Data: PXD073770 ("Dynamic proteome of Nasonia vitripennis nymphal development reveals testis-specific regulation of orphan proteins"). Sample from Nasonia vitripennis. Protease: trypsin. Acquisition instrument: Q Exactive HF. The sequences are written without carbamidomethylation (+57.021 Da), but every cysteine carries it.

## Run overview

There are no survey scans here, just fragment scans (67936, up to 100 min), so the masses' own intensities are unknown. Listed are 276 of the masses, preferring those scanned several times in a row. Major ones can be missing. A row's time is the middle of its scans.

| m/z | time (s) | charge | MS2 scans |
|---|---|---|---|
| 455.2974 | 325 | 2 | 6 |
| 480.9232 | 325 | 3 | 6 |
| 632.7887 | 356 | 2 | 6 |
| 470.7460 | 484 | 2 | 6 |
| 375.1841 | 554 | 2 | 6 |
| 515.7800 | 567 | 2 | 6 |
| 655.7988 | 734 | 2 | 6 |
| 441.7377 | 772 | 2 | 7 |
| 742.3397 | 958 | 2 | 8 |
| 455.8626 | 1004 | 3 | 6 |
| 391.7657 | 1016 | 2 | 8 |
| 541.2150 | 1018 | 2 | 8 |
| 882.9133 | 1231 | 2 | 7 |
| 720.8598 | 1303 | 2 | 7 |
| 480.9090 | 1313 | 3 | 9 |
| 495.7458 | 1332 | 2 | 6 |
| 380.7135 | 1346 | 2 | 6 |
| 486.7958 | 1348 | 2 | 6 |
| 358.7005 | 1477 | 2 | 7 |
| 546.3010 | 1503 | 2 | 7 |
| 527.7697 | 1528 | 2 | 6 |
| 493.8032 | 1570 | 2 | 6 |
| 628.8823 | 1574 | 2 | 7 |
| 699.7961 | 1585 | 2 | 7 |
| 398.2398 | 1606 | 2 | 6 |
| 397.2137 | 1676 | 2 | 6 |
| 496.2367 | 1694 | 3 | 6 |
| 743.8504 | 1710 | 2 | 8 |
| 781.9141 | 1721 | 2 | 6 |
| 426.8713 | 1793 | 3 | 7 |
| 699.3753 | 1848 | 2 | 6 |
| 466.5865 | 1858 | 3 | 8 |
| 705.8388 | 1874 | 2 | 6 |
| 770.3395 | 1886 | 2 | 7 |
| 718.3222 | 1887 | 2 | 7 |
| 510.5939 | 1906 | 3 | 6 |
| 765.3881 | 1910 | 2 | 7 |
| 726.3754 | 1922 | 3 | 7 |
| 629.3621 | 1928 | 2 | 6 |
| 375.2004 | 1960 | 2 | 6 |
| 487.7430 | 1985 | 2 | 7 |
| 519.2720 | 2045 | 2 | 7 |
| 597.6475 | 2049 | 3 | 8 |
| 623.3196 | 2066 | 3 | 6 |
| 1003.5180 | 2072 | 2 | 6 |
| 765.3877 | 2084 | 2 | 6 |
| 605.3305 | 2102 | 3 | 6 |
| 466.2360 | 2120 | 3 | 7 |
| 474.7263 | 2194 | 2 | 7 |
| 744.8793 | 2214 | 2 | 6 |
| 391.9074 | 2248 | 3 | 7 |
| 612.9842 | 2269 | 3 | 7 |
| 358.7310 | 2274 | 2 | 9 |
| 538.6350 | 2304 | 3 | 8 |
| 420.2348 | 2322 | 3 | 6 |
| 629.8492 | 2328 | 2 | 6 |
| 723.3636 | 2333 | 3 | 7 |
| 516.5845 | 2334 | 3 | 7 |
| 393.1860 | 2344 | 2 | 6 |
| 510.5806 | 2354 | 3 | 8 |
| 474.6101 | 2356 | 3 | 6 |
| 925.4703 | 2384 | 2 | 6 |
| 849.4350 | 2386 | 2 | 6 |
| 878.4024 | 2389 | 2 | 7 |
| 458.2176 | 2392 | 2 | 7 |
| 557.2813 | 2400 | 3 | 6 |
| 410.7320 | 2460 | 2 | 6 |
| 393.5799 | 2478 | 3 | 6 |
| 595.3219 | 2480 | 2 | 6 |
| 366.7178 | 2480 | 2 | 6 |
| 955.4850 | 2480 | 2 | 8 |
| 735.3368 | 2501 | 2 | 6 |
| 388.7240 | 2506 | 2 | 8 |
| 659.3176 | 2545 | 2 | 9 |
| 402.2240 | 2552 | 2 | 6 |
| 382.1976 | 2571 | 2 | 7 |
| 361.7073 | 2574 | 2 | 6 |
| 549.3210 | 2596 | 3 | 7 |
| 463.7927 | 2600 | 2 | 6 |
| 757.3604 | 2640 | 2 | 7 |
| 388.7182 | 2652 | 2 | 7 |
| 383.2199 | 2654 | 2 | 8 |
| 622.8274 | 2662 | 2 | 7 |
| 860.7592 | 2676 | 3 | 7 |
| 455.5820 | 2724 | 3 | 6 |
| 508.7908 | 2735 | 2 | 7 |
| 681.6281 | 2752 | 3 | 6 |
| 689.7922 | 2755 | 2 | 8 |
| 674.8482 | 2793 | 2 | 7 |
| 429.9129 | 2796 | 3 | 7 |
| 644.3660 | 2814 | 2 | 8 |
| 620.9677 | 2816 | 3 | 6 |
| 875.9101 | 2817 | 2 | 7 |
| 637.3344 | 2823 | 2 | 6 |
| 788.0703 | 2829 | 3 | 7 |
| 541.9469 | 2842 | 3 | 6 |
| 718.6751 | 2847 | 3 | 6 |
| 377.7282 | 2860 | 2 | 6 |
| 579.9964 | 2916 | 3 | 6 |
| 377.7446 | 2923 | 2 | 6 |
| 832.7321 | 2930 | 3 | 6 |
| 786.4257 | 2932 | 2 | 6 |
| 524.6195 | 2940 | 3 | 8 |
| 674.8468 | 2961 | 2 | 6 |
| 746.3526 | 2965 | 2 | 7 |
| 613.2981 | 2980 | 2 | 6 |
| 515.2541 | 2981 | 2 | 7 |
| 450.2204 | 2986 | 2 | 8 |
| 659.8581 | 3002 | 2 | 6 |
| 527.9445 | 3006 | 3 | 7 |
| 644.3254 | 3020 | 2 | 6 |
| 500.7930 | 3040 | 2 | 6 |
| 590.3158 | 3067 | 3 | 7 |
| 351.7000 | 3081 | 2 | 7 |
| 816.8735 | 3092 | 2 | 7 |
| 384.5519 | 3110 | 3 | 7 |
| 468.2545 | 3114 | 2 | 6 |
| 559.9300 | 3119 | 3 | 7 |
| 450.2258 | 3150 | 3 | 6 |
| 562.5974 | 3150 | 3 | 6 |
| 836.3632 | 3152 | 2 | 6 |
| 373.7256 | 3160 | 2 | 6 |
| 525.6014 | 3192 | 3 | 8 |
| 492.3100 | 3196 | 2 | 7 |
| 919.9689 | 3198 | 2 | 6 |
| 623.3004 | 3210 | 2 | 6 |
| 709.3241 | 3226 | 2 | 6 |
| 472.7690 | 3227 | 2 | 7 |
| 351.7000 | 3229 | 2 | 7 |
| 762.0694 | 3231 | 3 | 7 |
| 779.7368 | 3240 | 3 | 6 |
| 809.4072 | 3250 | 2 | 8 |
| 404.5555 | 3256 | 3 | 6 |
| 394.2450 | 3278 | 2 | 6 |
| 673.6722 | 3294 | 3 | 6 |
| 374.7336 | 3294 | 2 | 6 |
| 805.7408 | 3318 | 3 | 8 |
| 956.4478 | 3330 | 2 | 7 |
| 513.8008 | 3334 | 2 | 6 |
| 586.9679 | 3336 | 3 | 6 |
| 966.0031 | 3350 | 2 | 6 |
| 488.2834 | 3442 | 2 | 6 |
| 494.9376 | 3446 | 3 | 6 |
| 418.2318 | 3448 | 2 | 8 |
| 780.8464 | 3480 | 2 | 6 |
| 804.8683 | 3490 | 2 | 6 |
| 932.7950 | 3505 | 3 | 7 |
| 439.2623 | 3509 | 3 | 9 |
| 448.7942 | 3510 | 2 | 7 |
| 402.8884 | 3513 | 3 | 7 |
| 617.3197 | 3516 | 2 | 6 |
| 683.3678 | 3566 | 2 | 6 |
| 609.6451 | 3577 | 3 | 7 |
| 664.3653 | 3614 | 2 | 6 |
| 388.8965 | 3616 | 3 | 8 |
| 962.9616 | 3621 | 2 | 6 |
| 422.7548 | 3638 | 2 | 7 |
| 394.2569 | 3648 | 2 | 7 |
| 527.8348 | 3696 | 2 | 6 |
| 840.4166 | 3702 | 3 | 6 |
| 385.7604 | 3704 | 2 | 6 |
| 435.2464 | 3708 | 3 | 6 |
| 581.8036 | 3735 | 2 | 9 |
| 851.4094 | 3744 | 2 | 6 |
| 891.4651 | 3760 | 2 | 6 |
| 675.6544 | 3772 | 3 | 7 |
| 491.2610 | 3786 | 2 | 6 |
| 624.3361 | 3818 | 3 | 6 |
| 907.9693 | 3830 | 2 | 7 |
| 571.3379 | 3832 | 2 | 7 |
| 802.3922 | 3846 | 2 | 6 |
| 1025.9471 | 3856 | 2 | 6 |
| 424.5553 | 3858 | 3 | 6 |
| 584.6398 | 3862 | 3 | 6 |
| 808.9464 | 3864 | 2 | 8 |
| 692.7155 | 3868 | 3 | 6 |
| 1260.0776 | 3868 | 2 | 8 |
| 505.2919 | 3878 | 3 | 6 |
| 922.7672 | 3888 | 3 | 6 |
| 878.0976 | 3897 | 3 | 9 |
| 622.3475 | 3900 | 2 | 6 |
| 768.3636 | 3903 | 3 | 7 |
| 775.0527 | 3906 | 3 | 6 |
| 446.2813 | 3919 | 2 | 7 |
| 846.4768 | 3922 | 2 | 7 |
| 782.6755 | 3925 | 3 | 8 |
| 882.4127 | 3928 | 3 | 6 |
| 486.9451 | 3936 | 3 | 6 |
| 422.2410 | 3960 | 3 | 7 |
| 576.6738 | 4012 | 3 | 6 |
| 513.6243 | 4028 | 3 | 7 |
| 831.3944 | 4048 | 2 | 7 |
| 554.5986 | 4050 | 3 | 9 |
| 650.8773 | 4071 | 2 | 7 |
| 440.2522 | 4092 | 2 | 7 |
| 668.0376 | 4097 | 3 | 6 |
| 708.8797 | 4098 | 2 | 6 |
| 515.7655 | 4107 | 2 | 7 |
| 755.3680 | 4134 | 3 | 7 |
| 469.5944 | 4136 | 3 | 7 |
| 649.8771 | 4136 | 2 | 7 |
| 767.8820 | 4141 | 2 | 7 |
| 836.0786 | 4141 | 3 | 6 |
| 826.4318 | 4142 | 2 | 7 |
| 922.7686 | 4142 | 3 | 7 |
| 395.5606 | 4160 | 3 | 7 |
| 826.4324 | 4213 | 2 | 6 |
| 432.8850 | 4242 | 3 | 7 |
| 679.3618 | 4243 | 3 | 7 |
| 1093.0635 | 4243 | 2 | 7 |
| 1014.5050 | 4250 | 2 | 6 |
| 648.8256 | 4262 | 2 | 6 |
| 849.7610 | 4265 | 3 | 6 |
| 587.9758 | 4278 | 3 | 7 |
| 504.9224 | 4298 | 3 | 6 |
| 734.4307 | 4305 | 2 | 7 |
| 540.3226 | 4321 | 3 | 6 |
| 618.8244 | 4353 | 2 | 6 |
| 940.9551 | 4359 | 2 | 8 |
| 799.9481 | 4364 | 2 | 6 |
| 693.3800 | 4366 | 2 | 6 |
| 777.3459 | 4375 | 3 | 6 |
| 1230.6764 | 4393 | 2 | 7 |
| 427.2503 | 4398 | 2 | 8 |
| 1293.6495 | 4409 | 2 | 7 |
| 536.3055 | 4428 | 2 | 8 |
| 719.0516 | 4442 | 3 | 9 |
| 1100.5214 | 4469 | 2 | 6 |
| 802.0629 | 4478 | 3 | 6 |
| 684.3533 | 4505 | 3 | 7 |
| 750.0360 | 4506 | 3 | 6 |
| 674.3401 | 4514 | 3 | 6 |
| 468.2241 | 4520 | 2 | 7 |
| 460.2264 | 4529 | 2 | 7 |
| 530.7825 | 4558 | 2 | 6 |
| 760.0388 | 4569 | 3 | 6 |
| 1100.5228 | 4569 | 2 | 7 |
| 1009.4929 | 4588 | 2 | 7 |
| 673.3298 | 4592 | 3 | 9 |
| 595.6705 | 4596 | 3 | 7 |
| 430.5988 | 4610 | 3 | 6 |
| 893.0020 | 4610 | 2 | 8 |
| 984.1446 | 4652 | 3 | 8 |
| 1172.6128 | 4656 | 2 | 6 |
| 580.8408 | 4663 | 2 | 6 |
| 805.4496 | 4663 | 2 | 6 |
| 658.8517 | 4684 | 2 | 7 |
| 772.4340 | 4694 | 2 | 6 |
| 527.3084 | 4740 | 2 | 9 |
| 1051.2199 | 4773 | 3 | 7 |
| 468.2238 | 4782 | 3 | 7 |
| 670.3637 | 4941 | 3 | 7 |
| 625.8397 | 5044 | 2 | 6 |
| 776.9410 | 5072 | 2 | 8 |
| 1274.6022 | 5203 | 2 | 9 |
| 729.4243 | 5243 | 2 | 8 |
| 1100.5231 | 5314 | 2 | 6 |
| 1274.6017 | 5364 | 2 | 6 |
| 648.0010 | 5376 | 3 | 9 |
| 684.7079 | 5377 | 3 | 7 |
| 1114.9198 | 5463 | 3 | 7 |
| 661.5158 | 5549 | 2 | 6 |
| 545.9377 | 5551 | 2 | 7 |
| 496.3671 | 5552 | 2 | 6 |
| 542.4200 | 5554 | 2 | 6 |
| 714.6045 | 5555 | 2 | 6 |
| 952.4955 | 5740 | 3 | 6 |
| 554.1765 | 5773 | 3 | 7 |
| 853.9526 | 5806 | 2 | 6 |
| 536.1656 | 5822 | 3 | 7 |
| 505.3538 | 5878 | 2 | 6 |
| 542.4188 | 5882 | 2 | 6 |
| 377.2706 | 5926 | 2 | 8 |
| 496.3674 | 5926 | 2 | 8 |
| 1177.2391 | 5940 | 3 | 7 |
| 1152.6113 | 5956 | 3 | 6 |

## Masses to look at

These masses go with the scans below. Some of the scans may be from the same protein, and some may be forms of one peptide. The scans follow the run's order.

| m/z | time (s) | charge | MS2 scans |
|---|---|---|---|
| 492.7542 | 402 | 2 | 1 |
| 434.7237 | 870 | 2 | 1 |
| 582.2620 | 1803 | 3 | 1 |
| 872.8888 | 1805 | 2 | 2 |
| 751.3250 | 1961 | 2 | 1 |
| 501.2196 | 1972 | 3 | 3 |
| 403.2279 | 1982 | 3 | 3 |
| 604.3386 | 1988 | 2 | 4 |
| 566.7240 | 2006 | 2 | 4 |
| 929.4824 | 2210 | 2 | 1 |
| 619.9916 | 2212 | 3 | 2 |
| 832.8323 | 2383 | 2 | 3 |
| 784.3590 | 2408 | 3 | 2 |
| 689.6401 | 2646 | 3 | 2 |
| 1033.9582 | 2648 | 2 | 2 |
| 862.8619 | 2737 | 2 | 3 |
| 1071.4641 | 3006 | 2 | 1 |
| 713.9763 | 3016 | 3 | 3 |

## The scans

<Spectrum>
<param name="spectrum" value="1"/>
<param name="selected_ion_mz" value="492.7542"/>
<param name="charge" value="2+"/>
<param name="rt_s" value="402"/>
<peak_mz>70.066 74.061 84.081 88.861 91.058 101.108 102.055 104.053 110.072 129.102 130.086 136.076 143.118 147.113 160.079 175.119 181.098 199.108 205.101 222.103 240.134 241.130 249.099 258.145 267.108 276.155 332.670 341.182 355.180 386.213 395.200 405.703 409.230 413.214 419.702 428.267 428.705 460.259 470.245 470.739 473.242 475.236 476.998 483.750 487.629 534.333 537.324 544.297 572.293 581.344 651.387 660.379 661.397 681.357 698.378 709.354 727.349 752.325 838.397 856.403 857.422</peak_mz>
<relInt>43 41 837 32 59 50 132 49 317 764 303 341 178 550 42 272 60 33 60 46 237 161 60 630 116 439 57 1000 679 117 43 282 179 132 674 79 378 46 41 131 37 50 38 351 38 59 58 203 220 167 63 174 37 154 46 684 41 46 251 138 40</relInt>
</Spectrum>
What it could be:
1) TRQWHEK, 99%
From: LIM zinc-binding domain-containing protein (A0A7M7Q557)
Ion assignments: a1 (74.061), immonium K-NH3 (84.081), immonium K (101.108), immonium E (102.055), immonium H (110.072), y1-H2O (129.102), y1-NH3 (130.086), y1 (147.113), b2-NH3 (241.130), int HE-H2O (249.099), y2-H2O (258.145), int HE (267.108), y2 (276.155), b5²⁺ (355.180), b3 (386.213), y3-H2O (395.200), y3 (413.214), b6²⁺ (419.702), precursor-H2O²⁺ (483.750), a4 (544.297), b4 (572.293), a5 (681.357), b5 (709.354), y5 (727.349), b6 (838.397)

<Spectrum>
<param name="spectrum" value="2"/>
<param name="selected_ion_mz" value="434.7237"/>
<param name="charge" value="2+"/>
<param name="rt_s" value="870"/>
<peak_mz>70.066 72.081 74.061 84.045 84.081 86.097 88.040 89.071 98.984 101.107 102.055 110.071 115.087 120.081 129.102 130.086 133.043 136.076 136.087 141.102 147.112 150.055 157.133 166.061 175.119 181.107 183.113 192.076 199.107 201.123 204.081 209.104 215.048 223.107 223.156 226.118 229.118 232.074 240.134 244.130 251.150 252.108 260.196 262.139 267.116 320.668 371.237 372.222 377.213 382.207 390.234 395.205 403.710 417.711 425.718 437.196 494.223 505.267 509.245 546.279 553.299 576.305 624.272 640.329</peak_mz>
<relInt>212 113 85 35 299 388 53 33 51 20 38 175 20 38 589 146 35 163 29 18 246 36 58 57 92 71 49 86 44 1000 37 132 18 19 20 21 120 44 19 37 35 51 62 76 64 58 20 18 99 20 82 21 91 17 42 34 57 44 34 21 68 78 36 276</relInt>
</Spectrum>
What it could be:
1) DLSYKDK, 99%
From: LIM zinc-binding domain-containing protein (A0A7M7Q557)
Ion assignments: immonium K-NH3 (84.081), immonium L/I (86.097), a1 (88.040), immonium K (101.107), y1-H2O (129.102), y1-NH3 (130.086), immonium Y (136.076), y1 (147.112), a2 (201.123), b2 (229.118), y2-H2O (244.130), y2 (262.139), y5²⁺ (320.668), y3-H2O (372.222), y6²⁺ (377.213), y3 (390.234), precursor-H2O²⁺ (425.718), int SYKD (494.223), y4 (553.299), y5 (640.329)

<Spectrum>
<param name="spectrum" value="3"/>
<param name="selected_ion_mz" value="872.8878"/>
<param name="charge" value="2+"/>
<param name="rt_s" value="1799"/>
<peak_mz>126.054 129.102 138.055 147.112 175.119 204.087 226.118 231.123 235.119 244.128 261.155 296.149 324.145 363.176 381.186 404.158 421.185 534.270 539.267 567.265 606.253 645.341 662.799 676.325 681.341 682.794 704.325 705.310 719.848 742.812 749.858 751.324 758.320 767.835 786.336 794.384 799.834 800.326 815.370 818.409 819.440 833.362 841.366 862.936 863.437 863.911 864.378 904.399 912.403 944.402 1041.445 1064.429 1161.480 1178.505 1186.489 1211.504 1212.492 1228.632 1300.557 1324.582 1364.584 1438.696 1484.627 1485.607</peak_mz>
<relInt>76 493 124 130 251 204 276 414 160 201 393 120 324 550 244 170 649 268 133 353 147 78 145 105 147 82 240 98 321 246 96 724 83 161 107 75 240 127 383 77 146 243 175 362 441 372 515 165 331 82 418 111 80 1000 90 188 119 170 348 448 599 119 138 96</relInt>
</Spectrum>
What it could be:
1) DKHWHEACFLCNK, 99%
From: LIM zinc-binding domain-containing protein (A0A7M7Q557)
Ion assignments: y1-H2O (129.102), y1 (147.112), b2-H2O (226.118), b2 (244.128), y2 (261.155), int HW-CO (296.149), int HW (324.145), b3-H2O (363.176), b3 (381.186), y3-NH3 (404.158), y3 (421.185), y4 (534.270), a4 (539.267), b4 (567.265), b9²⁺ (606.253), b10²⁺ (662.799), a5 (676.325), y5 (681.341), y10²⁺ (682.794), b5 (704.325), b11²⁺ (742.812), y11²⁺ (751.324), b12²⁺ (799.834), y12²⁺ (815.370), b6 (833.362), y6 (841.366), precursor-NH3²⁺ (864.378), b7 (904.399), y7 (912.403), y8 (1041.445), b8 (1064.429), y9-NH3 (1161.480), y9 (1178.505), b9 (1211.504), b10 (1324.582), y10 (1364.584), b11 (1484.627)

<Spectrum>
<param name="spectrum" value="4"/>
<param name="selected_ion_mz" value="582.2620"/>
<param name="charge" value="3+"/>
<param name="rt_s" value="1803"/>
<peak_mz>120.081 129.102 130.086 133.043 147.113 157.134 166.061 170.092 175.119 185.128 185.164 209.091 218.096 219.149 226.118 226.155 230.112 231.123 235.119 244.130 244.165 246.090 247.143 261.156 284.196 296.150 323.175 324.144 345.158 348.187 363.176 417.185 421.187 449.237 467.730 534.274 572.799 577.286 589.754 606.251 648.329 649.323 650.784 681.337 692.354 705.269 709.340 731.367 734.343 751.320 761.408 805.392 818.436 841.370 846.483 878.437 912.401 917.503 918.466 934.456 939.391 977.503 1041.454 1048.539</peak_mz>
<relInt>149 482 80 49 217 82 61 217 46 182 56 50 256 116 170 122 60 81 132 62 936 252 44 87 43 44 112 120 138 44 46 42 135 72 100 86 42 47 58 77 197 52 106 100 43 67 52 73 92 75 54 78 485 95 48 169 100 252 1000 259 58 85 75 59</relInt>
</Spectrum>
Same neutral mass as scan 3, in a different charge state and at about the same time. Recurring here: scan 3's y2, y3, y4, y5, y6, y7, y8 and y11²⁺.
What it could be:
1) DKHWHEACFLCNK, 99%
From: LIM zinc-binding domain-containing protein (A0A7M7Q557)
Ion assignments: immonium F (120.081), y1-H2O (129.102), y1-NH3 (130.086), immonium C(cam) (133.043), y1 (147.113), b2-H2O (226.118), b2 (244.130), y2 (261.156), b3-H2O (363.176), b6²⁺ (417.185), y3 (421.187), y4 (534.274), y9²⁺ (589.754), b9²⁺ (606.251), y5 (681.337), y11²⁺ (751.320), y6 (841.370), y7 (912.401), y8 (1041.454)
Looks chimeric with: IAVFSERDPK (2+, m/z 581.32): b2 (185.128), y2 (244.165), b3 (284.196), y6 (731.367), y7 (878.437), b8 (918.466), y8 (977.503), y9 (1048.539)

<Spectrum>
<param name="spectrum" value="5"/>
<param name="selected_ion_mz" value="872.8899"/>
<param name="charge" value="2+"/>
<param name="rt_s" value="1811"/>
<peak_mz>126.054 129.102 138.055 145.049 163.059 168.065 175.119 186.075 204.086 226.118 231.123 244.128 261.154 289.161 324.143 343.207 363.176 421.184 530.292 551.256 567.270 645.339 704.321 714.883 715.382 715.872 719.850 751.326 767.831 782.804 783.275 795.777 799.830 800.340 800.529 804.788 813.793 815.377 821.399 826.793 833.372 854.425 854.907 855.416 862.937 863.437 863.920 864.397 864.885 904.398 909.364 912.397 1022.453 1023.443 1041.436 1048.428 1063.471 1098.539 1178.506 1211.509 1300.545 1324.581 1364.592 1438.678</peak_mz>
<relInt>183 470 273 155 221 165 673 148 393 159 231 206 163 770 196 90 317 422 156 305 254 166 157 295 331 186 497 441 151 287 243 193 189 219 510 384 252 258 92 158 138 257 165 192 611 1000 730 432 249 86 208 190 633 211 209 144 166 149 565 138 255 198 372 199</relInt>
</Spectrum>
Same neutral mass as scan 4, at another charge and at about the same time. Shared peaks include scan 4's b2, y2, y3, y7, y8 and y11²⁺.
What it could be:
1) DKHWHEACFLCNK, 99%
From: LIM zinc-binding domain-containing protein (A0A7M7Q557)
Ion assignments: y1-H2O (129.102), b2-H2O (226.118), b2 (244.128), y2 (261.154), b3-H2O (363.176), y3 (421.184), b4 (567.270), b5 (704.321), y11²⁺ (751.326), b12²⁺ (799.830), y12²⁺ (815.377), b6 (833.372), b7 (904.398), y7 (912.397), y8-H2O (1023.443), y8 (1041.436), y9 (1178.506), b9 (1211.509), b10 (1324.581), y10 (1364.592)

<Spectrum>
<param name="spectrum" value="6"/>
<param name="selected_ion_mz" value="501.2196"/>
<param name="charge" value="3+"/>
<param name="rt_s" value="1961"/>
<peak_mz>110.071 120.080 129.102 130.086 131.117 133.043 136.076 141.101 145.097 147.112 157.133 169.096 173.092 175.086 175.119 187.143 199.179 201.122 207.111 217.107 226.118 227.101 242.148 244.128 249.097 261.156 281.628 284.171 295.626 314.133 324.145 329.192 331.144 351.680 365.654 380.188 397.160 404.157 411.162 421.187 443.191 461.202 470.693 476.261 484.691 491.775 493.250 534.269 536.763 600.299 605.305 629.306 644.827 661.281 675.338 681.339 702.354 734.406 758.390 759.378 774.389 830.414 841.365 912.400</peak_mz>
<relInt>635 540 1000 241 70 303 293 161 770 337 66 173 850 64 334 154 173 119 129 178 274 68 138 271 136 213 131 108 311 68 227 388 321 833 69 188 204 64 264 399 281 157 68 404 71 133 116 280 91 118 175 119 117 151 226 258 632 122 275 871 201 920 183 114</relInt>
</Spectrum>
Compared with scan 3, the neutral mass is about 243.12 Da lighter. Recurring here: scan 3's y1, y2, y3, y4, y5, y6 and y7. Shifted by that mass, divided by the ion's charge: scan 3's b4 to 324.145 (b2 here), b5 to 461.202 (b3 here), b7 to 661.281 (b5 here), b9²⁺ to 484.691 (b7²⁺ here).
What it could be:
1) HWHEACFLCNK, 99%
From: LIM zinc-binding domain-containing protein (A0A7M7Q557)
Ion assignments: immonium H (110.071), immonium F (120.080), y1-H2O (129.102), y1-NH3 (130.086), immonium C(cam) (133.043), y1 (147.112), y2-NH3 (244.128), y2 (261.156), b4²⁺ (295.626), b2 (324.145), b5²⁺ (331.144), y3-NH3 (404.157), b6²⁺ (411.162), y3 (421.187), b3-H2O (443.191), b3 (461.202), b7²⁺ (484.691), y4 (534.269), b5 (661.281), y5 (681.339), y6 (841.365), y7 (912.400)

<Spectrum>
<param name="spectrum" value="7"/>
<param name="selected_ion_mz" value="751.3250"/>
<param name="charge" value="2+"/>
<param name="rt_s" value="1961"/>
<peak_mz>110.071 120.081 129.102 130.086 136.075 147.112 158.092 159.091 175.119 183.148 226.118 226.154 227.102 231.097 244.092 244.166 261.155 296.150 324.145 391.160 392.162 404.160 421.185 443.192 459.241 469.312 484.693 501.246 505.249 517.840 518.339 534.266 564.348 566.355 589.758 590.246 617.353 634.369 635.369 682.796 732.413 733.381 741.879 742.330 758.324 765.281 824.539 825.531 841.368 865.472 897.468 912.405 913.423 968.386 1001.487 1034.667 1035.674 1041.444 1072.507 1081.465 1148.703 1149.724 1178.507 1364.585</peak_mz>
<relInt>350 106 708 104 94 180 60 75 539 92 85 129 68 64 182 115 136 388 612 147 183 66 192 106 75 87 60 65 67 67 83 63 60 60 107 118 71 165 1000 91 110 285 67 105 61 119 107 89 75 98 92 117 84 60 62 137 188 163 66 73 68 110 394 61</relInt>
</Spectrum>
Same neutral mass as scan 6, at another charge and at about the same time. The peaks in common include scan 6's b2, b7²⁺, y1, y2, y3, y4, y6 and y7.
What it could be:
1) HWHEACFLCNK, 99%
From: LIM zinc-binding domain-containing protein (A0A7M7Q557)
Ion assignments: immonium H (110.071), immonium F (120.081), y1-H2O (129.102), y1-NH3 (130.086), y1 (147.112), immonium W (159.091), y2 (261.155), a2 (296.150), b2 (324.145), y3-NH3 (404.160), y3 (421.185), b3-H2O (443.192), b7²⁺ (484.693), y4 (534.266), y9²⁺ (589.758), b4 (590.246), y10²⁺ (682.796), y6 (841.368), y7 (912.405), b7 (968.386), y8 (1041.444), b8 (1081.465), y9 (1178.507), y10 (1364.585)

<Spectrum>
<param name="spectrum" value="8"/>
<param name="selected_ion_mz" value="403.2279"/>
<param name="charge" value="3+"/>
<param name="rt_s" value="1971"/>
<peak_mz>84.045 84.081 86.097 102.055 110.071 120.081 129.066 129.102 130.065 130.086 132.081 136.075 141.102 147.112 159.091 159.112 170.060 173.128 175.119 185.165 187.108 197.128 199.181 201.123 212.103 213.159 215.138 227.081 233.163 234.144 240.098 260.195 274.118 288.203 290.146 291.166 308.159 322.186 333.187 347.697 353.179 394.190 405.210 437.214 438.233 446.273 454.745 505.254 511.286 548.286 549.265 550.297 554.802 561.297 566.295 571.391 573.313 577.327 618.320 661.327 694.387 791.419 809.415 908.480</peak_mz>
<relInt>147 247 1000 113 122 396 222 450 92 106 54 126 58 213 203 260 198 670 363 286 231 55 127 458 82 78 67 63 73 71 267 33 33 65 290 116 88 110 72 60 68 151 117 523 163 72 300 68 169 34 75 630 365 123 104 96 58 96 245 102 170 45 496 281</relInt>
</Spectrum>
What it could be:
1) VSLVDKQFGSK, 99%
From: LIM zinc-binding domain-containing protein (A0A7M7Q557)
Ion assignments: immonium Q-NH3 (84.045), immonium K-NH3 (84.081), immonium L/I (86.097), immonium F (120.081), y1-H2O (129.102), y1-NH3 (130.086), y1 (147.112), a2 (159.112), b2 (187.108), y2 (234.144), y3 (291.166), y6²⁺ (347.697), y7²⁺ (405.210), y4 (438.233), y8²⁺ (454.745), y9²⁺ (511.286), y5-H2O (548.286), y5-NH3 (549.265), y10²⁺ (554.802), y5 (566.295), y6 (694.387), y7 (809.415), y8 (908.480)
Looks chimeric with: WGDIASR (2+, m/z 402.70): y1 (175.119), y3 (333.187), y4 (446.273), y5 (561.297), y6 (618.320)

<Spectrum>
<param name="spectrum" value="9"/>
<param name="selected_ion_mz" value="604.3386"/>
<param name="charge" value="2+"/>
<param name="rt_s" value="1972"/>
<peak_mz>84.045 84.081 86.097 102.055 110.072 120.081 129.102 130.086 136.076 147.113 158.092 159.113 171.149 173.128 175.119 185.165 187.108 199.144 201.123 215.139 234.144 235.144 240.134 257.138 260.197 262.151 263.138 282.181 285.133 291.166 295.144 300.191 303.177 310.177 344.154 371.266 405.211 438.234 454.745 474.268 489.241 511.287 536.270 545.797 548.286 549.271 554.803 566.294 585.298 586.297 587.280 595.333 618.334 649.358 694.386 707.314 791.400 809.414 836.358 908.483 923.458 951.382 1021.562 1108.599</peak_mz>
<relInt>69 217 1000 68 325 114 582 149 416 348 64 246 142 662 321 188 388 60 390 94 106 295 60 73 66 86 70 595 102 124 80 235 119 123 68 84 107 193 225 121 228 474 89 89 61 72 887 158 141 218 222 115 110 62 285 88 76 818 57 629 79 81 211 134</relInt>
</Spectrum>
The same neutral mass as scan 8, in a different charge state and at about the same time. Recurring here: scan 8's y5, y6, y7, y7²⁺, y8, y8²⁺, y9²⁺ and y10²⁺.
What it could be:
1) VSLVDKQFGSK, 99%
From: LIM zinc-binding domain-containing protein (A0A7M7Q557)
Ion assignments: immonium Q-NH3 (84.045), immonium K-NH3 (84.081), immonium L/I (86.097), immonium F (120.081), y1-H2O (129.102), y1-NH3 (130.086), y1 (147.113), a2 (159.113), int SL-CO (173.128), b2 (187.108), int SL (201.123), y2 (234.144), b3-H2O (282.181), y3 (291.166), b3 (300.191), y7²⁺ (405.211), y4 (438.234), y8²⁺ (454.745), y9²⁺ (511.287), y10-H2O²⁺ (545.797), y5-H2O (548.286), y5-NH3 (549.271), y10²⁺ (554.803), y5 (566.294), precursor-H2O²⁺ (595.333), y6 (694.386), y7-H2O (791.400), y7 (809.414), y8 (908.483), y9 (1021.562), y10 (1108.599)

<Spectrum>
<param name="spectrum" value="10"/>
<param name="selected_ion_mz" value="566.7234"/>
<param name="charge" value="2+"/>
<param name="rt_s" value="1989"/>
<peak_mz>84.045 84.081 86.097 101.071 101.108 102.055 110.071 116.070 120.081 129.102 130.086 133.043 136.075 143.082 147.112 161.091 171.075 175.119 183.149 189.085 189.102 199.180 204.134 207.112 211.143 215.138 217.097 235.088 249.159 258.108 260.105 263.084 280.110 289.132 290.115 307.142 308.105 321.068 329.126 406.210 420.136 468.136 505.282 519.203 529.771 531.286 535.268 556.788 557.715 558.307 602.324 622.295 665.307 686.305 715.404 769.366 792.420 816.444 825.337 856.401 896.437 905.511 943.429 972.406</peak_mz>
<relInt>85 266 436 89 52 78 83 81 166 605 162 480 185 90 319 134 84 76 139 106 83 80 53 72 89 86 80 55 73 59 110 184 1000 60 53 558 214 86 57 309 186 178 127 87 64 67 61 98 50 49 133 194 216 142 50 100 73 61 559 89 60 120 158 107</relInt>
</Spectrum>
What it could be:
1) CFCCVVCK, 99%
From: LIM zinc-binding domain-containing protein (A0A7M7Q557)
Ion assignments: immonium K-NH3 (84.081), immonium K (101.108), immonium F (120.081), y1-H2O (129.102), y1-NH3 (130.086), a1 (133.043), y1 (147.112), int CV (260.105), a2 (280.110), y2-H2O (289.132), y2-NH3 (290.115), y2 (307.142), b2 (308.105), int CC (321.068), y3 (406.210), int CCV (420.136), b3 (468.136), y4 (505.282), int CCVV (519.203), precursor-H2O²⁺ (557.715), y5 (665.307), y6 (825.337), y7 (972.406)

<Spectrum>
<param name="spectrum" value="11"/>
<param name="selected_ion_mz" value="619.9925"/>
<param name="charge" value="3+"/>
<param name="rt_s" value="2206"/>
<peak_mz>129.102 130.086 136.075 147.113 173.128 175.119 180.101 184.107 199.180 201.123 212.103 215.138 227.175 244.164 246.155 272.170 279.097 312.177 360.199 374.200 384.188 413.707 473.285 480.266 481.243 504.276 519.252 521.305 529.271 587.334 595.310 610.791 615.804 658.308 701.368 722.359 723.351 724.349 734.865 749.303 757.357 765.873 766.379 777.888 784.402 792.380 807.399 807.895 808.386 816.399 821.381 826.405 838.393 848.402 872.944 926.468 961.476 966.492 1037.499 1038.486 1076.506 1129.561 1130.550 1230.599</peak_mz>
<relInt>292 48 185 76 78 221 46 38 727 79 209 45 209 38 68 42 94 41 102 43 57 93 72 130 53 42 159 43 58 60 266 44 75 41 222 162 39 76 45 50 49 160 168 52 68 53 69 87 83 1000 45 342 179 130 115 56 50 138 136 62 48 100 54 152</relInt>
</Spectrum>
What it could be:
1) IITSGGVTYKNEPWHR, 99%
From: LIM zinc-binding domain-containing protein (A0A7M7Q557)
Ion assignments: immonium Y (136.075), int VT-CO (173.128), y1 (175.119), a2 (199.180), int VT (201.123), int IT (215.138), b2 (227.175), y2 (312.177), y4 (595.310), y9²⁺ (615.804), y12²⁺ (722.359), y5 (724.349), y13-NH3²⁺ (757.357), y13²⁺ (765.873), y13²⁺ M+1 (766.379), y14-H2O²⁺ (807.399), y14-H2O²⁺ M+1 (807.895), y14²⁺ (816.399), y6 (838.393), y15²⁺ (872.944), y7 (966.492), y8 (1129.561), y9 (1230.599)

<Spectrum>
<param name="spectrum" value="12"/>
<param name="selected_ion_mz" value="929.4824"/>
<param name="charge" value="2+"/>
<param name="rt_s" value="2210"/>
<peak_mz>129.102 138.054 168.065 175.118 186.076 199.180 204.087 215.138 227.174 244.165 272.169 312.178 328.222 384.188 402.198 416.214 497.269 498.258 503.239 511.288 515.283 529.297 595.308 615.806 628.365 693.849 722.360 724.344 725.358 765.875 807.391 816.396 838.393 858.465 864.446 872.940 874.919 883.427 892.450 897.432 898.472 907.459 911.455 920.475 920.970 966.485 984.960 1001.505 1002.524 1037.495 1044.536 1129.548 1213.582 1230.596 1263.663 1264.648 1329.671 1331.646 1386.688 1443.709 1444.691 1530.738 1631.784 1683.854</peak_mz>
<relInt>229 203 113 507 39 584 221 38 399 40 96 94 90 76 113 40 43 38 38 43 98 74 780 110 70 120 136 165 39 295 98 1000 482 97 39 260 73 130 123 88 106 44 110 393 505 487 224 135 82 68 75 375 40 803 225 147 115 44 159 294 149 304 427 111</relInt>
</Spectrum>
The same neutral mass as scan 11, in a different charge state and at about the same time. The peaks in common include scan 11's y7, y8, y9, y9²⁺, y12²⁺, y13²⁺, y14²⁺ and y15²⁺.
What it could be:
1) IITSGGVTYKNEPWHR, 99%
From: LIM zinc-binding domain-containing protein (A0A7M7Q557)
Ion assignments: y1 (175.118), a2 (199.180), int IT (215.138), b2 (227.174), y2 (312.178), b3 (328.222), y3 (498.258), b6-H2O (511.288), b6 (529.297), y4 (595.308), y9²⁺ (615.806), b7 (628.365), y11²⁺ (693.849), y12²⁺ (722.360), y5 (724.344), y13²⁺ (765.875), y14-H2O²⁺ (807.391), y14²⁺ (816.396), y6 (838.393), y15²⁺ (872.940), precursor-H2O²⁺ (920.475), precursor-NH3²⁺ (920.970), y7 (966.485), y8 (1129.548), y9-NH3 (1213.582), y9 (1230.596), b12 (1263.663), y10 (1329.671), y11 (1386.688), y12 (1443.709), y13 (1530.738), y14 (1631.784), b15 (1683.854)

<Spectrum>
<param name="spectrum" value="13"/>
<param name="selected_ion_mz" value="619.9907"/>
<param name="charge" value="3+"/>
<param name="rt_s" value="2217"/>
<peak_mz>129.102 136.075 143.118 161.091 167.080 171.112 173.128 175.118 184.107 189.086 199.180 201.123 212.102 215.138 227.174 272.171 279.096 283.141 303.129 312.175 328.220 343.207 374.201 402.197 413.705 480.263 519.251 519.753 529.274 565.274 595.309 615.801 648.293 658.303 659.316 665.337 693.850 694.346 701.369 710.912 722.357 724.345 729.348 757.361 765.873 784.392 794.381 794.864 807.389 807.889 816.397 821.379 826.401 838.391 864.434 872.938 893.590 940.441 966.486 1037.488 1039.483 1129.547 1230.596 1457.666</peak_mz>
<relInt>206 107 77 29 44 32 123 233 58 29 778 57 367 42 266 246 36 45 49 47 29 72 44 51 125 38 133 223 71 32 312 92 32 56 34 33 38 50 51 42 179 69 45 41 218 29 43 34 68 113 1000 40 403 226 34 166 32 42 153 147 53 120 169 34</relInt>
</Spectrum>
Same neutral mass as scan 12, in a different charge state and at about the same time. The peaks in common include scan 12's y8, y9, y9²⁺, y11²⁺, y12²⁺, y13²⁺, y14²⁺ and y15²⁺.
What it could be:
1) IITSGGVTYKNEPWHR, 99%
From: LIM zinc-binding domain-containing protein (A0A7M7Q557)
Ion assignments: immonium Y (136.075), int TS-CO (161.091), int VT-CO (173.128), y1 (175.118), int TS (189.086), a2 (199.180), int VT (201.123), int IT (215.138), b2 (227.174), int TSGG (303.129), y2 (312.175), b3 (328.220), y8²⁺ (565.274), y4 (595.309), y9²⁺ (615.801), y10²⁺ (665.337), y11²⁺ (693.850), y11²⁺ M+1 (694.346), y12²⁺ (722.357), y5 (724.345), y13-NH3²⁺ (757.361), y13²⁺ (765.873), y14-H2O²⁺ (807.389), y14-NH3²⁺ (807.889), y14²⁺ (816.397), y6 (838.391), y15²⁺ (872.938), y7 (966.486), y8 (1129.547), y9 (1230.596)

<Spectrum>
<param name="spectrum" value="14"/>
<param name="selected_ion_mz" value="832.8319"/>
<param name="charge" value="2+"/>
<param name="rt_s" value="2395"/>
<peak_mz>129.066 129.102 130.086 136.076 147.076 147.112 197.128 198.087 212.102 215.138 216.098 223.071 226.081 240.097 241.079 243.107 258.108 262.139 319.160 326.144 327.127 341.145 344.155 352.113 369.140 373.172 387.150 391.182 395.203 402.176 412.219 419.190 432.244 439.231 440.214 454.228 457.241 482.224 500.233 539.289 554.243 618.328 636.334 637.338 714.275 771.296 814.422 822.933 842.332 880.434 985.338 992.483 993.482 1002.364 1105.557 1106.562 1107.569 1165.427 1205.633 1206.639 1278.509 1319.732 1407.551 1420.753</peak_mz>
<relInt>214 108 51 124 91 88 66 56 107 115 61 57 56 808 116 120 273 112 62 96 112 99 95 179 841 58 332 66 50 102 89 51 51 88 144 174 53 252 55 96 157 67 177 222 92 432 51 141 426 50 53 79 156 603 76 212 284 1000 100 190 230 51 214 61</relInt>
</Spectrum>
What it could be:
1) EQEIYCAGCYEDK, 99%
From: LIM zinc-binding domain-containing protein (A0A7M7Q557)
Ion assignments: int AG (129.066), y1-H2O (129.102), y1-NH3 (130.086), immonium Y (136.076), y1 (147.112), b2-H2O (240.097), b2-NH3 (241.079), b2 (258.108), y2 (262.139), b3-H2O (369.140), y3-H2O (373.172), b3 (387.150), y3 (391.182), b4-H2O (482.224), b4 (500.233), y4 (554.243), y5 (714.275), y6 (771.296), y7 (842.332), y8-NH3 (985.338), y8 (1002.364), y9 (1165.427), y10 (1278.509), y11 (1407.551)

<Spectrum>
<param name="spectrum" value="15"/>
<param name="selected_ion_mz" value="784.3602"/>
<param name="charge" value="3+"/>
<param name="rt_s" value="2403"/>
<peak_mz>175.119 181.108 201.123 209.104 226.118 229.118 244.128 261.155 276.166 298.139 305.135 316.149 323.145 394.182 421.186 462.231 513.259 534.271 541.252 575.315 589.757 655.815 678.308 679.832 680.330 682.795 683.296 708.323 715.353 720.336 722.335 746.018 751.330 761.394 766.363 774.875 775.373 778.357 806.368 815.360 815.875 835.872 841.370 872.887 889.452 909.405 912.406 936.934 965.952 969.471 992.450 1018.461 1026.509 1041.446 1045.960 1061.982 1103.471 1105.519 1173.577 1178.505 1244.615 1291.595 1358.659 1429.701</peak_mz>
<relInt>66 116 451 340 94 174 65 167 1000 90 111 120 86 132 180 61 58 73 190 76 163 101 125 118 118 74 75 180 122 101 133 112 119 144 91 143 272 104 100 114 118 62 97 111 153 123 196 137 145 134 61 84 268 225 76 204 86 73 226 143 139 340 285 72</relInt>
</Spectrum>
Against scan 5, the neutral mass is about 606.29 Da heavier. The peaks in common include scan 5's y2, y3, y7, y8, y9 and y11²⁺. Moved by the same mass: scan 5's b4 to 1173.577 (b9 here).
What it could be:
1) DLSYKDKHWHEACFLCNK, 99%
From: LIM zinc-binding domain-containing protein (A0A7M7Q557)
Ion assignments: a2 (201.123), b2 (229.118), y2-NH3 (244.128), y2 (261.155), b3-H2O (298.139), b3 (316.149), y3 (421.186), y4 (534.271), y9²⁺ (589.757), b10²⁺ (655.815), y10²⁺ (682.795), y10²⁺ M+1 (683.296), y16³⁺ (708.323), b11²⁺ (720.336), b6 (722.335), y17³⁺ (746.018), y11²⁺ (751.330), precursor-H2O³⁺ (778.357), y12-H2O²⁺ (806.368), b13²⁺ (835.872), y6 (841.370), y13²⁺ (872.887), b14²⁺ (909.405), y7 (912.406), y14²⁺ (936.934), b15²⁺ (965.952), b8-H2O (969.471), y15²⁺ (1018.461), y8 (1041.446), b16²⁺ (1045.960), y16²⁺ (1061.982), b9 (1173.577), y9 (1178.505)

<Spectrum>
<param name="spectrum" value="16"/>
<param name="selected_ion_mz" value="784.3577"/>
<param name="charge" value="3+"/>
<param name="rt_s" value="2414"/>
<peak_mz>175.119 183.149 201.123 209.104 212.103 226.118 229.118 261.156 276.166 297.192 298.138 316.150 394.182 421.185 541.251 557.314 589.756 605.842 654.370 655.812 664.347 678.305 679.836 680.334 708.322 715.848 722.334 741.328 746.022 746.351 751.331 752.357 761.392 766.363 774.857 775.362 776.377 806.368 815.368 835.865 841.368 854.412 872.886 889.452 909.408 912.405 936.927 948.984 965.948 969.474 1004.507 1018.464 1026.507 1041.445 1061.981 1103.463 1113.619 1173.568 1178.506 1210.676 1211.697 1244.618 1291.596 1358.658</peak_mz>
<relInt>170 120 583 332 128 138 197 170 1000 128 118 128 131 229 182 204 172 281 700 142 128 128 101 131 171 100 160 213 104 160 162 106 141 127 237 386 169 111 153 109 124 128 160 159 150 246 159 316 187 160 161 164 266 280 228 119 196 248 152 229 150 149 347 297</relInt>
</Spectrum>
Same precursor as scan 15 and at about the same time. The peaks in common include that scan's y9²⁺, y11²⁺, y13²⁺, y14²⁺, y15²⁺, y16²⁺, y16³⁺ and y17³⁺.
What it could be:
1) DLSYKDKHWHEACFLCNK, 99%
From: LIM zinc-binding domain-containing protein (A0A7M7Q557)
Ion assignments: a2 (201.123), b2 (229.118), y2 (261.156), b3-H2O (298.138), b3 (316.150), y3 (421.185), y9²⁺ (589.756), b10²⁺ (655.812), y16³⁺ (708.322), b6 (722.334), y17³⁺ (746.022), y17³⁺ M+1 (746.351), y11²⁺ (751.331), y12-H2O²⁺ (806.368), y12²⁺ (815.368), b13²⁺ (835.865), y6 (841.368), y13²⁺ (872.886), b14²⁺ (909.408), y7 (912.405), y14²⁺ (936.927), b15²⁺ (965.948), b8-H2O (969.474), y15²⁺ (1018.464), y8 (1041.445), y16²⁺ (1061.981), b9 (1173.568), y9 (1178.506)

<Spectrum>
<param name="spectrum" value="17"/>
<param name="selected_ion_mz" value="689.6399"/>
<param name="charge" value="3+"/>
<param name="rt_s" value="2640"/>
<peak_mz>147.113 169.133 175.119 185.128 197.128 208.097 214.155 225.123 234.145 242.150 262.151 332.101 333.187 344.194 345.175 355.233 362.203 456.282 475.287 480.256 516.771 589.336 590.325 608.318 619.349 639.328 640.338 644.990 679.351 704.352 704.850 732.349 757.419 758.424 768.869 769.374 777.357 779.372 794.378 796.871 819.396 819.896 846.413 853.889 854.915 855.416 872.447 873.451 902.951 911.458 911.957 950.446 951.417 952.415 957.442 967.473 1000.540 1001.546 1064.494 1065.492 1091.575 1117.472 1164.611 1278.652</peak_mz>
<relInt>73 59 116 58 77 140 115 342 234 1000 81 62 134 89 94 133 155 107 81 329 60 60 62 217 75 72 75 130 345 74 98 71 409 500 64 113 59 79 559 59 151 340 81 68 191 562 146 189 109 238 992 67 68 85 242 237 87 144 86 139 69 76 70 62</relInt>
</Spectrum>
What it could be:
1) VDKIYCGNCYDAQFASR, 99%
From: LIM zinc-binding domain-containing protein (A0A7M7Q557)
Ion assignments: y1 (175.119), y2 (262.151), int CGN (332.101), y3 (333.187), b4 (456.282), y4 (480.256), y5 (608.318), b5 (619.349), y6 (679.351), y7-NH3 (777.357), b6 (779.372), y7 (794.378), b8 (950.446), y8 (957.442), y9 (1117.472)

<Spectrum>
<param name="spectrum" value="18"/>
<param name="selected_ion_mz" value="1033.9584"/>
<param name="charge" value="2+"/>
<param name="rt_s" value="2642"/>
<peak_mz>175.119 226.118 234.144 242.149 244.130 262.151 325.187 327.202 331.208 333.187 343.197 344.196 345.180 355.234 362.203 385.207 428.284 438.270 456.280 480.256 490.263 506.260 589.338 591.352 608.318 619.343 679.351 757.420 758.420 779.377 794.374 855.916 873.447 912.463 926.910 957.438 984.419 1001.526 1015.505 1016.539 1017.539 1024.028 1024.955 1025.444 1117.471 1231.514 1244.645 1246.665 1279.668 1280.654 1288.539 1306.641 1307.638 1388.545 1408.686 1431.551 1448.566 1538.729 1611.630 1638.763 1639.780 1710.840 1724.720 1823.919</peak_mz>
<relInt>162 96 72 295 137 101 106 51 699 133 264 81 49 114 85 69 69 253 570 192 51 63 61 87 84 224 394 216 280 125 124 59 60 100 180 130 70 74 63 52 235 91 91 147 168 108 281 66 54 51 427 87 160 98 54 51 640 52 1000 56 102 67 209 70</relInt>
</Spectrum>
Same neutral mass as scan 17, in a different charge state and at about the same time. The peaks in common include that scan's y2, y3, y4, y5, y6, y7, y8 and y9.
What it could be:
1) VDKIYCGNCYDAQFASR, 99%
From: LIM zinc-binding domain-containing protein (A0A7M7Q557)
Ion assignments: y1 (175.119), int DK (244.130), y2 (262.151), b3-H2O (325.187), y3 (333.187), b3 (343.197), a4 (428.284), b4-H2O (438.270), b4 (456.280), y4 (480.256), a5 (591.352), y5 (608.318), b5 (619.343), y6 (679.351), b6 (779.377), y7 (794.374), y15²⁺ (926.910), y8 (957.438), y16²⁺ (984.419), precursor-H2O²⁺ (1024.955), precursor-NH3²⁺ (1025.444), y9 (1117.471), y10 (1231.514), y11 (1288.539), y12-NH3 (1431.551), y12 (1448.566), y13 (1611.630), y14 (1724.720)

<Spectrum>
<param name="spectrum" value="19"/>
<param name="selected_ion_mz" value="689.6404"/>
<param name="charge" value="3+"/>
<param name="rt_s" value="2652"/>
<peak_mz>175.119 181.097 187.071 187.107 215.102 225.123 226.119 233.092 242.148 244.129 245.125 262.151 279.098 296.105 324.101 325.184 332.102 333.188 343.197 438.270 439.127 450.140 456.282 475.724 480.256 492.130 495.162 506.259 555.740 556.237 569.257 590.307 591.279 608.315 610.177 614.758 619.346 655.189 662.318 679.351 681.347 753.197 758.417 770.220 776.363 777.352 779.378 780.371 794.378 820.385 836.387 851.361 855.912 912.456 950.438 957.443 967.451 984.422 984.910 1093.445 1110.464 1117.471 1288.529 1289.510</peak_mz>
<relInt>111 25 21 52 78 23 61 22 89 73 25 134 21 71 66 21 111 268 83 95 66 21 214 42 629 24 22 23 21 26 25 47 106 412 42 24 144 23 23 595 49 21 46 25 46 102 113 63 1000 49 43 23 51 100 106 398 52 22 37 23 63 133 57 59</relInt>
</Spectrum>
The same precursor as scan 17 and at about the same time. The peaks in common include scan 17's y2, y3, y4, y5, y6, y7, y8 and y9.
What it could be:
1) VDKIYCGNCYDAQFASR, 99%
From: LIM zinc-binding domain-containing protein (A0A7M7Q557)
Ion assignments: y1 (175.119), int DA (187.071), a2 (187.107), b2 (215.102), int DK (244.129), y2-NH3 (245.125), y2 (262.151), int YD (279.098), int YC-CO (296.105), int YC (324.101), b3-H2O (325.184), int CGN (332.102), y3 (333.188), b3 (343.197), b4-H2O (438.270), int CYD (439.127), b4 (456.282), b8²⁺ (475.724), y4 (480.256), int CGNC (492.130), int YCGN (495.162), b9²⁺ (555.740), b9²⁺ M+1 (556.237), y5-H2O (590.307), y5 (608.315), b5 (619.346), y6-NH3 (662.318), y6 (679.351), y7-H2O (776.363), y7-NH3 (777.352), b6 (779.378), y7 (794.378), b8 (950.438), y8 (957.443), y16²⁺ (984.422), b9-NH3 (1093.445), b9 (1110.464), y9 (1117.471), y11 (1288.529)

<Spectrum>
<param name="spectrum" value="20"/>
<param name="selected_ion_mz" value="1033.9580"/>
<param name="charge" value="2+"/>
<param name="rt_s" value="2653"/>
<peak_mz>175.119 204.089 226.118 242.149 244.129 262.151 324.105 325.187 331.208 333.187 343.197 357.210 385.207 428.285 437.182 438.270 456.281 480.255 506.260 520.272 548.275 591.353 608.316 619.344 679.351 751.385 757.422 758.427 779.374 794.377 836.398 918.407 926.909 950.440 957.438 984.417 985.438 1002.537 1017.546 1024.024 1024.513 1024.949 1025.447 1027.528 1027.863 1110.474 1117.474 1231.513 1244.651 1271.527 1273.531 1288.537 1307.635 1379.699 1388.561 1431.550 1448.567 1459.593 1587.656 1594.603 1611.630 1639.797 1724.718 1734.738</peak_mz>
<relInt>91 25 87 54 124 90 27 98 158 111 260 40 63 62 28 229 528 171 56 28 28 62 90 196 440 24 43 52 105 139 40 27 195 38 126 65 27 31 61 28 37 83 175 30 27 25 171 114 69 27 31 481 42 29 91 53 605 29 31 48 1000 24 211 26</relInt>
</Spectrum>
The same precursor as scan 18 and at about the same time. The peaks in common include that scan's y9, y10, y11, y12, y13, y14, y15²⁺ and y16²⁺.
What it could be:
1) VDKIYCGNCYDAQFASR, 99%
From: LIM zinc-binding domain-containing protein (A0A7M7Q557)
Ion assignments: y1 (175.119), int DK (244.129), y2 (262.151), b3-H2O (325.187), y3 (333.187), b3 (343.197), int DKI (357.210), a4 (428.285), int IYC (437.182), b4-H2O (438.270), b4 (456.281), y4 (480.255), int DKIY (520.272), a5 (591.353), y5 (608.316), b5 (619.344), y6 (679.351), a6 (751.385), b6 (779.374), y7 (794.377), b7 (836.398), y15²⁺ (926.909), b8 (950.440), y8 (957.438), y16²⁺ (984.417), precursor-H2O²⁺ (1024.949), precursor-NH3²⁺ (1025.447), b9 (1110.474), y9 (1117.474), y10 (1231.513), b10 (1273.531), y11 (1288.537), b11 (1388.561), y12-NH3 (1431.550), y12 (1448.567), b12 (1459.593), b13 (1587.656), y13-NH3 (1594.603), y13 (1611.630), y14 (1724.718), b14 (1734.738)

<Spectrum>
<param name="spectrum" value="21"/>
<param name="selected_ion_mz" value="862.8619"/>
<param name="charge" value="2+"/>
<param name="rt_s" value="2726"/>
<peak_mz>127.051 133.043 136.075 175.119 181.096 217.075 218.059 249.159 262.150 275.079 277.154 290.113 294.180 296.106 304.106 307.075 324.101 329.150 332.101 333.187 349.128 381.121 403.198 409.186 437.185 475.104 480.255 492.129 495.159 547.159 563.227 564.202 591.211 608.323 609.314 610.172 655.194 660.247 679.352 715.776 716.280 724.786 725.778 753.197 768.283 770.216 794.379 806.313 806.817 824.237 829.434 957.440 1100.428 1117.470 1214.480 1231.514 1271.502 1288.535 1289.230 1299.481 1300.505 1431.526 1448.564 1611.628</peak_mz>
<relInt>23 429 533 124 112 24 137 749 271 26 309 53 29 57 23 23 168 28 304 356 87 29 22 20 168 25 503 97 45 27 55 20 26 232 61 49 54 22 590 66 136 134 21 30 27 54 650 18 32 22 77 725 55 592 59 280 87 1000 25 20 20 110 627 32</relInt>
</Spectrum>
Compared with scan 17, this peptide measures about 342.19 Da lighter. Recurring here: scan 17's y1, y2, y3, y4, y6, y7, y8 and y9. Moved by the same mass: that scan's b5 to 277.154 (b2 here), b6 to 437.185 (b3 here).
What it could be:
1) IYCGNCYDAQFASR, 99%
From: LIM zinc-binding domain-containing protein (A0A7M7Q557)
Ion assignments: immonium C(cam) (133.043), immonium Y (136.075), y1 (175.119), int CG (218.059), a2 (249.159), y2 (262.150), int NC (275.079), b2 (277.154), int YC-CO (296.106), int YC (324.101), int CGN (332.101), y3 (333.187), int YCG (381.121), a3 (409.186), b3 (437.185), y4 (480.255), int CGNC (492.129), y6 (679.352), y12-H2O²⁺ (715.776), y12-NH3²⁺ (716.280), y12²⁺ (724.786), b6 (768.283), y7 (794.379), y13²⁺ (806.313), y13²⁺ M+1 (806.817), y8 (957.440), y9 (1117.470), y10-NH3 (1214.480), y10 (1231.514), y11-NH3 (1271.502), y11 (1288.535), y12-NH3 (1431.526), y12 (1448.564), y13 (1611.628)

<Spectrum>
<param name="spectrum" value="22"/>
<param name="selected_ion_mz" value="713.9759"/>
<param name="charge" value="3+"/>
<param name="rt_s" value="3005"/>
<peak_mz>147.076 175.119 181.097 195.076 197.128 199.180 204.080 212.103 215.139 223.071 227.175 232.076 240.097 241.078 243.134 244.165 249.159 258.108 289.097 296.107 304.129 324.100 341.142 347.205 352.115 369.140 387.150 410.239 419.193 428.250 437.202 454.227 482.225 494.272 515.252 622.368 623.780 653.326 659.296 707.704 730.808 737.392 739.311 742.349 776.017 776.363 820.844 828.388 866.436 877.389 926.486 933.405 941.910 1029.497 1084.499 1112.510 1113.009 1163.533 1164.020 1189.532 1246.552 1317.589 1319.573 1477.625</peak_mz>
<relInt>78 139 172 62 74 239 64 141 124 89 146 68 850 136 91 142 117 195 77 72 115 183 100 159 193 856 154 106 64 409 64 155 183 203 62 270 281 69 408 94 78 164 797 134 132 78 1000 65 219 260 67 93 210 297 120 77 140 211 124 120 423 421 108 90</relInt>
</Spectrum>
Against scan 14, this peptide measures about 475.26 Da heavier. The peaks in common include scan 14's b2 and b3. Moved by the same mass: scan 14's y1 to 622.368 (y5 here), y2 to 737.392 (y6 here), y3 to 866.436 (y7 here), y4 to 1029.497 (y8 here), y5 to 1189.532 (y9 here).
What it could be:
1) EQEIYCAGCYEDKFATR, 99%
From: LIM zinc-binding domain-containing protein (A0A7M7Q557)
Ion assignments: y1 (175.119), int CA-CO (204.080), int EI-CO (215.139), int CA (232.076), b2-H2O (240.097), b2-NH3 (241.078), int EI (243.134), b2 (258.108), int CAG (289.097), int YC-CO (296.107), int YC (324.100), y3 (347.205), b3-H2O (369.140), b3 (387.150), b4-H2O (482.225), y4 (494.272), y8²⁺ (515.252), y5 (622.368), y10²⁺ (623.780), y11²⁺ (659.296), y12-NH3²⁺ (730.808), y6 (737.392), y12²⁺ (739.311), y13²⁺ (820.844), y7 (866.436), y14²⁺ (877.389), y15-NH3²⁺ (933.405), y15²⁺ (941.910), y8 (1029.497), y9 (1189.532), y10 (1246.552), y11 (1317.589), y12 (1477.625)

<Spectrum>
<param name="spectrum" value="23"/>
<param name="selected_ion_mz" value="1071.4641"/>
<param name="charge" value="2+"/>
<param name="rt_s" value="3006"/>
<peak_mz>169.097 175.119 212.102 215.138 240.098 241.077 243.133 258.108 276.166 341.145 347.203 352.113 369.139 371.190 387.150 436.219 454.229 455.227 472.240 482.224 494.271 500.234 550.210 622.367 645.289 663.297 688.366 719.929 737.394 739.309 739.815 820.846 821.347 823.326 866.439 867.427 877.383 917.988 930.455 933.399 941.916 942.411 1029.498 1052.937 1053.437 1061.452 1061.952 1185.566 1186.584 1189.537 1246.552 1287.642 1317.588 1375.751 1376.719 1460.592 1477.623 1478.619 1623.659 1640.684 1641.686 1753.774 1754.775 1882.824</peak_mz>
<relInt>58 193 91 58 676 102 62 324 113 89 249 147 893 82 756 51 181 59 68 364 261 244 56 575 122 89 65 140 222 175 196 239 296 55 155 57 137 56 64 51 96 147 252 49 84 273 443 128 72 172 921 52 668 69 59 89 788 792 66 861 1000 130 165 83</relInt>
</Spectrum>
What it could be:
1) EQEIYCAGCYEDKFATR picked at isotope +2, 99%
From: LIM zinc-binding domain-containing protein (A0A7M7Q557)
Ion assignments: y1 (175.119), int EI-CO (215.138), b2-H2O (240.098), int EI (243.133), b2 (258.108), y2 (276.166), y3 (347.203), b3-H2O (369.139), int QEI (371.190), b3 (387.150), a4 (472.240), b4-H2O (482.224), y4 (494.271), b4 (500.234), y5 (622.367), b5-H2O (645.289), b5 (663.297), y6 (737.394), y12²⁺ (739.309), y12²⁺ M+1 (739.815), y13²⁺ (820.846), y13²⁺ M+1 (821.347), b6 (823.326), y7 (866.439), y14²⁺ (877.383), y15-NH3²⁺ (933.399), y15²⁺ (941.916), y15²⁺ M+1 (942.411), y8 (1029.498), precursor-H2O²⁺ (1061.452), precursor-NH3²⁺ (1061.952), y9 (1189.537), y10 (1246.552), y11 (1317.588), y12-NH3 (1460.592), y12 (1477.623), y12 M+1 (1478.619), y13-NH3 (1623.659), y13 (1640.684), y13 M+1 (1641.686), y14 (1753.774), y14 M+1 (1754.775), y15 (1882.824)

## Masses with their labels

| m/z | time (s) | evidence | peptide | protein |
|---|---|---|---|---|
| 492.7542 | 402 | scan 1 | TRQWHEK | LIM zinc-binding domain-containing protein (A0A7M7Q557) |
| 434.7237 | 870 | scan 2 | DLSYKDK | LIM zinc-binding domain-containing protein (A0A7M7Q557) |
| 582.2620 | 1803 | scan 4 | DKHWHEACFLCNK | LIM zinc-binding domain-containing protein (A0A7M7Q557) |
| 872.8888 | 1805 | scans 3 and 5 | DKHWHEACFLCNK | LIM zinc-binding domain-containing protein (A0A7M7Q557) |
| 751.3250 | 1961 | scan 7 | HWHEACFLCNK | LIM zinc-binding domain-containing protein (A0A7M7Q557) |
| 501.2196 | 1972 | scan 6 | HWHEACFLCNK | LIM zinc-binding domain-containing protein (A0A7M7Q557) |
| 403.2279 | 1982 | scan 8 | VSLVDKQFGSK | LIM zinc-binding domain-containing protein (A0A7M7Q557) |
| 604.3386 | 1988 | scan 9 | VSLVDKQFGSK | LIM zinc-binding domain-containing protein (A0A7M7Q557) |
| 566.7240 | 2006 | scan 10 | CFCCVVCK | LIM zinc-binding domain-containing protein (A0A7M7Q557) |
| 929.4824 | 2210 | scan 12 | IITSGGVTYKNEPWHR | LIM zinc-binding domain-containing protein (A0A7M7Q557) |
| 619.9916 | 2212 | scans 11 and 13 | IITSGGVTYKNEPWHR | LIM zinc-binding domain-containing protein (A0A7M7Q557) |
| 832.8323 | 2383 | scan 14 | EQEIYCAGCYEDK | LIM zinc-binding domain-containing protein (A0A7M7Q557) |
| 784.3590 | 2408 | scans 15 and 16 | DLSYKDKHWHEACFLCNK | LIM zinc-binding domain-containing protein (A0A7M7Q557) |
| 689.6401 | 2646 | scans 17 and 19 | VDKIYCGNCYDAQFASR | LIM zinc-binding domain-containing protein (A0A7M7Q557) |
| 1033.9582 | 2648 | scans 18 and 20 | VDKIYCGNCYDAQFASR | LIM zinc-binding domain-containing protein (A0A7M7Q557) |
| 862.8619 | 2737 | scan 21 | IYCGNCYDAQFASR | LIM zinc-binding domain-containing protein (A0A7M7Q557) |
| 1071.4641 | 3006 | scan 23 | EQEIYCAGCYEDKFATR picked at isotope +2 | LIM zinc-binding domain-containing protein (A0A7M7Q557) |
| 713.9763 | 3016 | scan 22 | EQEIYCAGCYEDKFATR | LIM zinc-binding domain-containing protein (A0A7M7Q557) |

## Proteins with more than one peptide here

- Scans 1, 2, 3, 4, 5, 6, 7, 8, 9, 10, 11, 12, 13, 14, 15, 16, 17, 18, 19, 20, 21, 22 and 23: 12 peptides of LIM zinc-binding domain-containing protein (A0A7M7Q557). These scans cover residues 120-137, 140-167, 186-200, 212-228 and 235-250 of its 348 residues.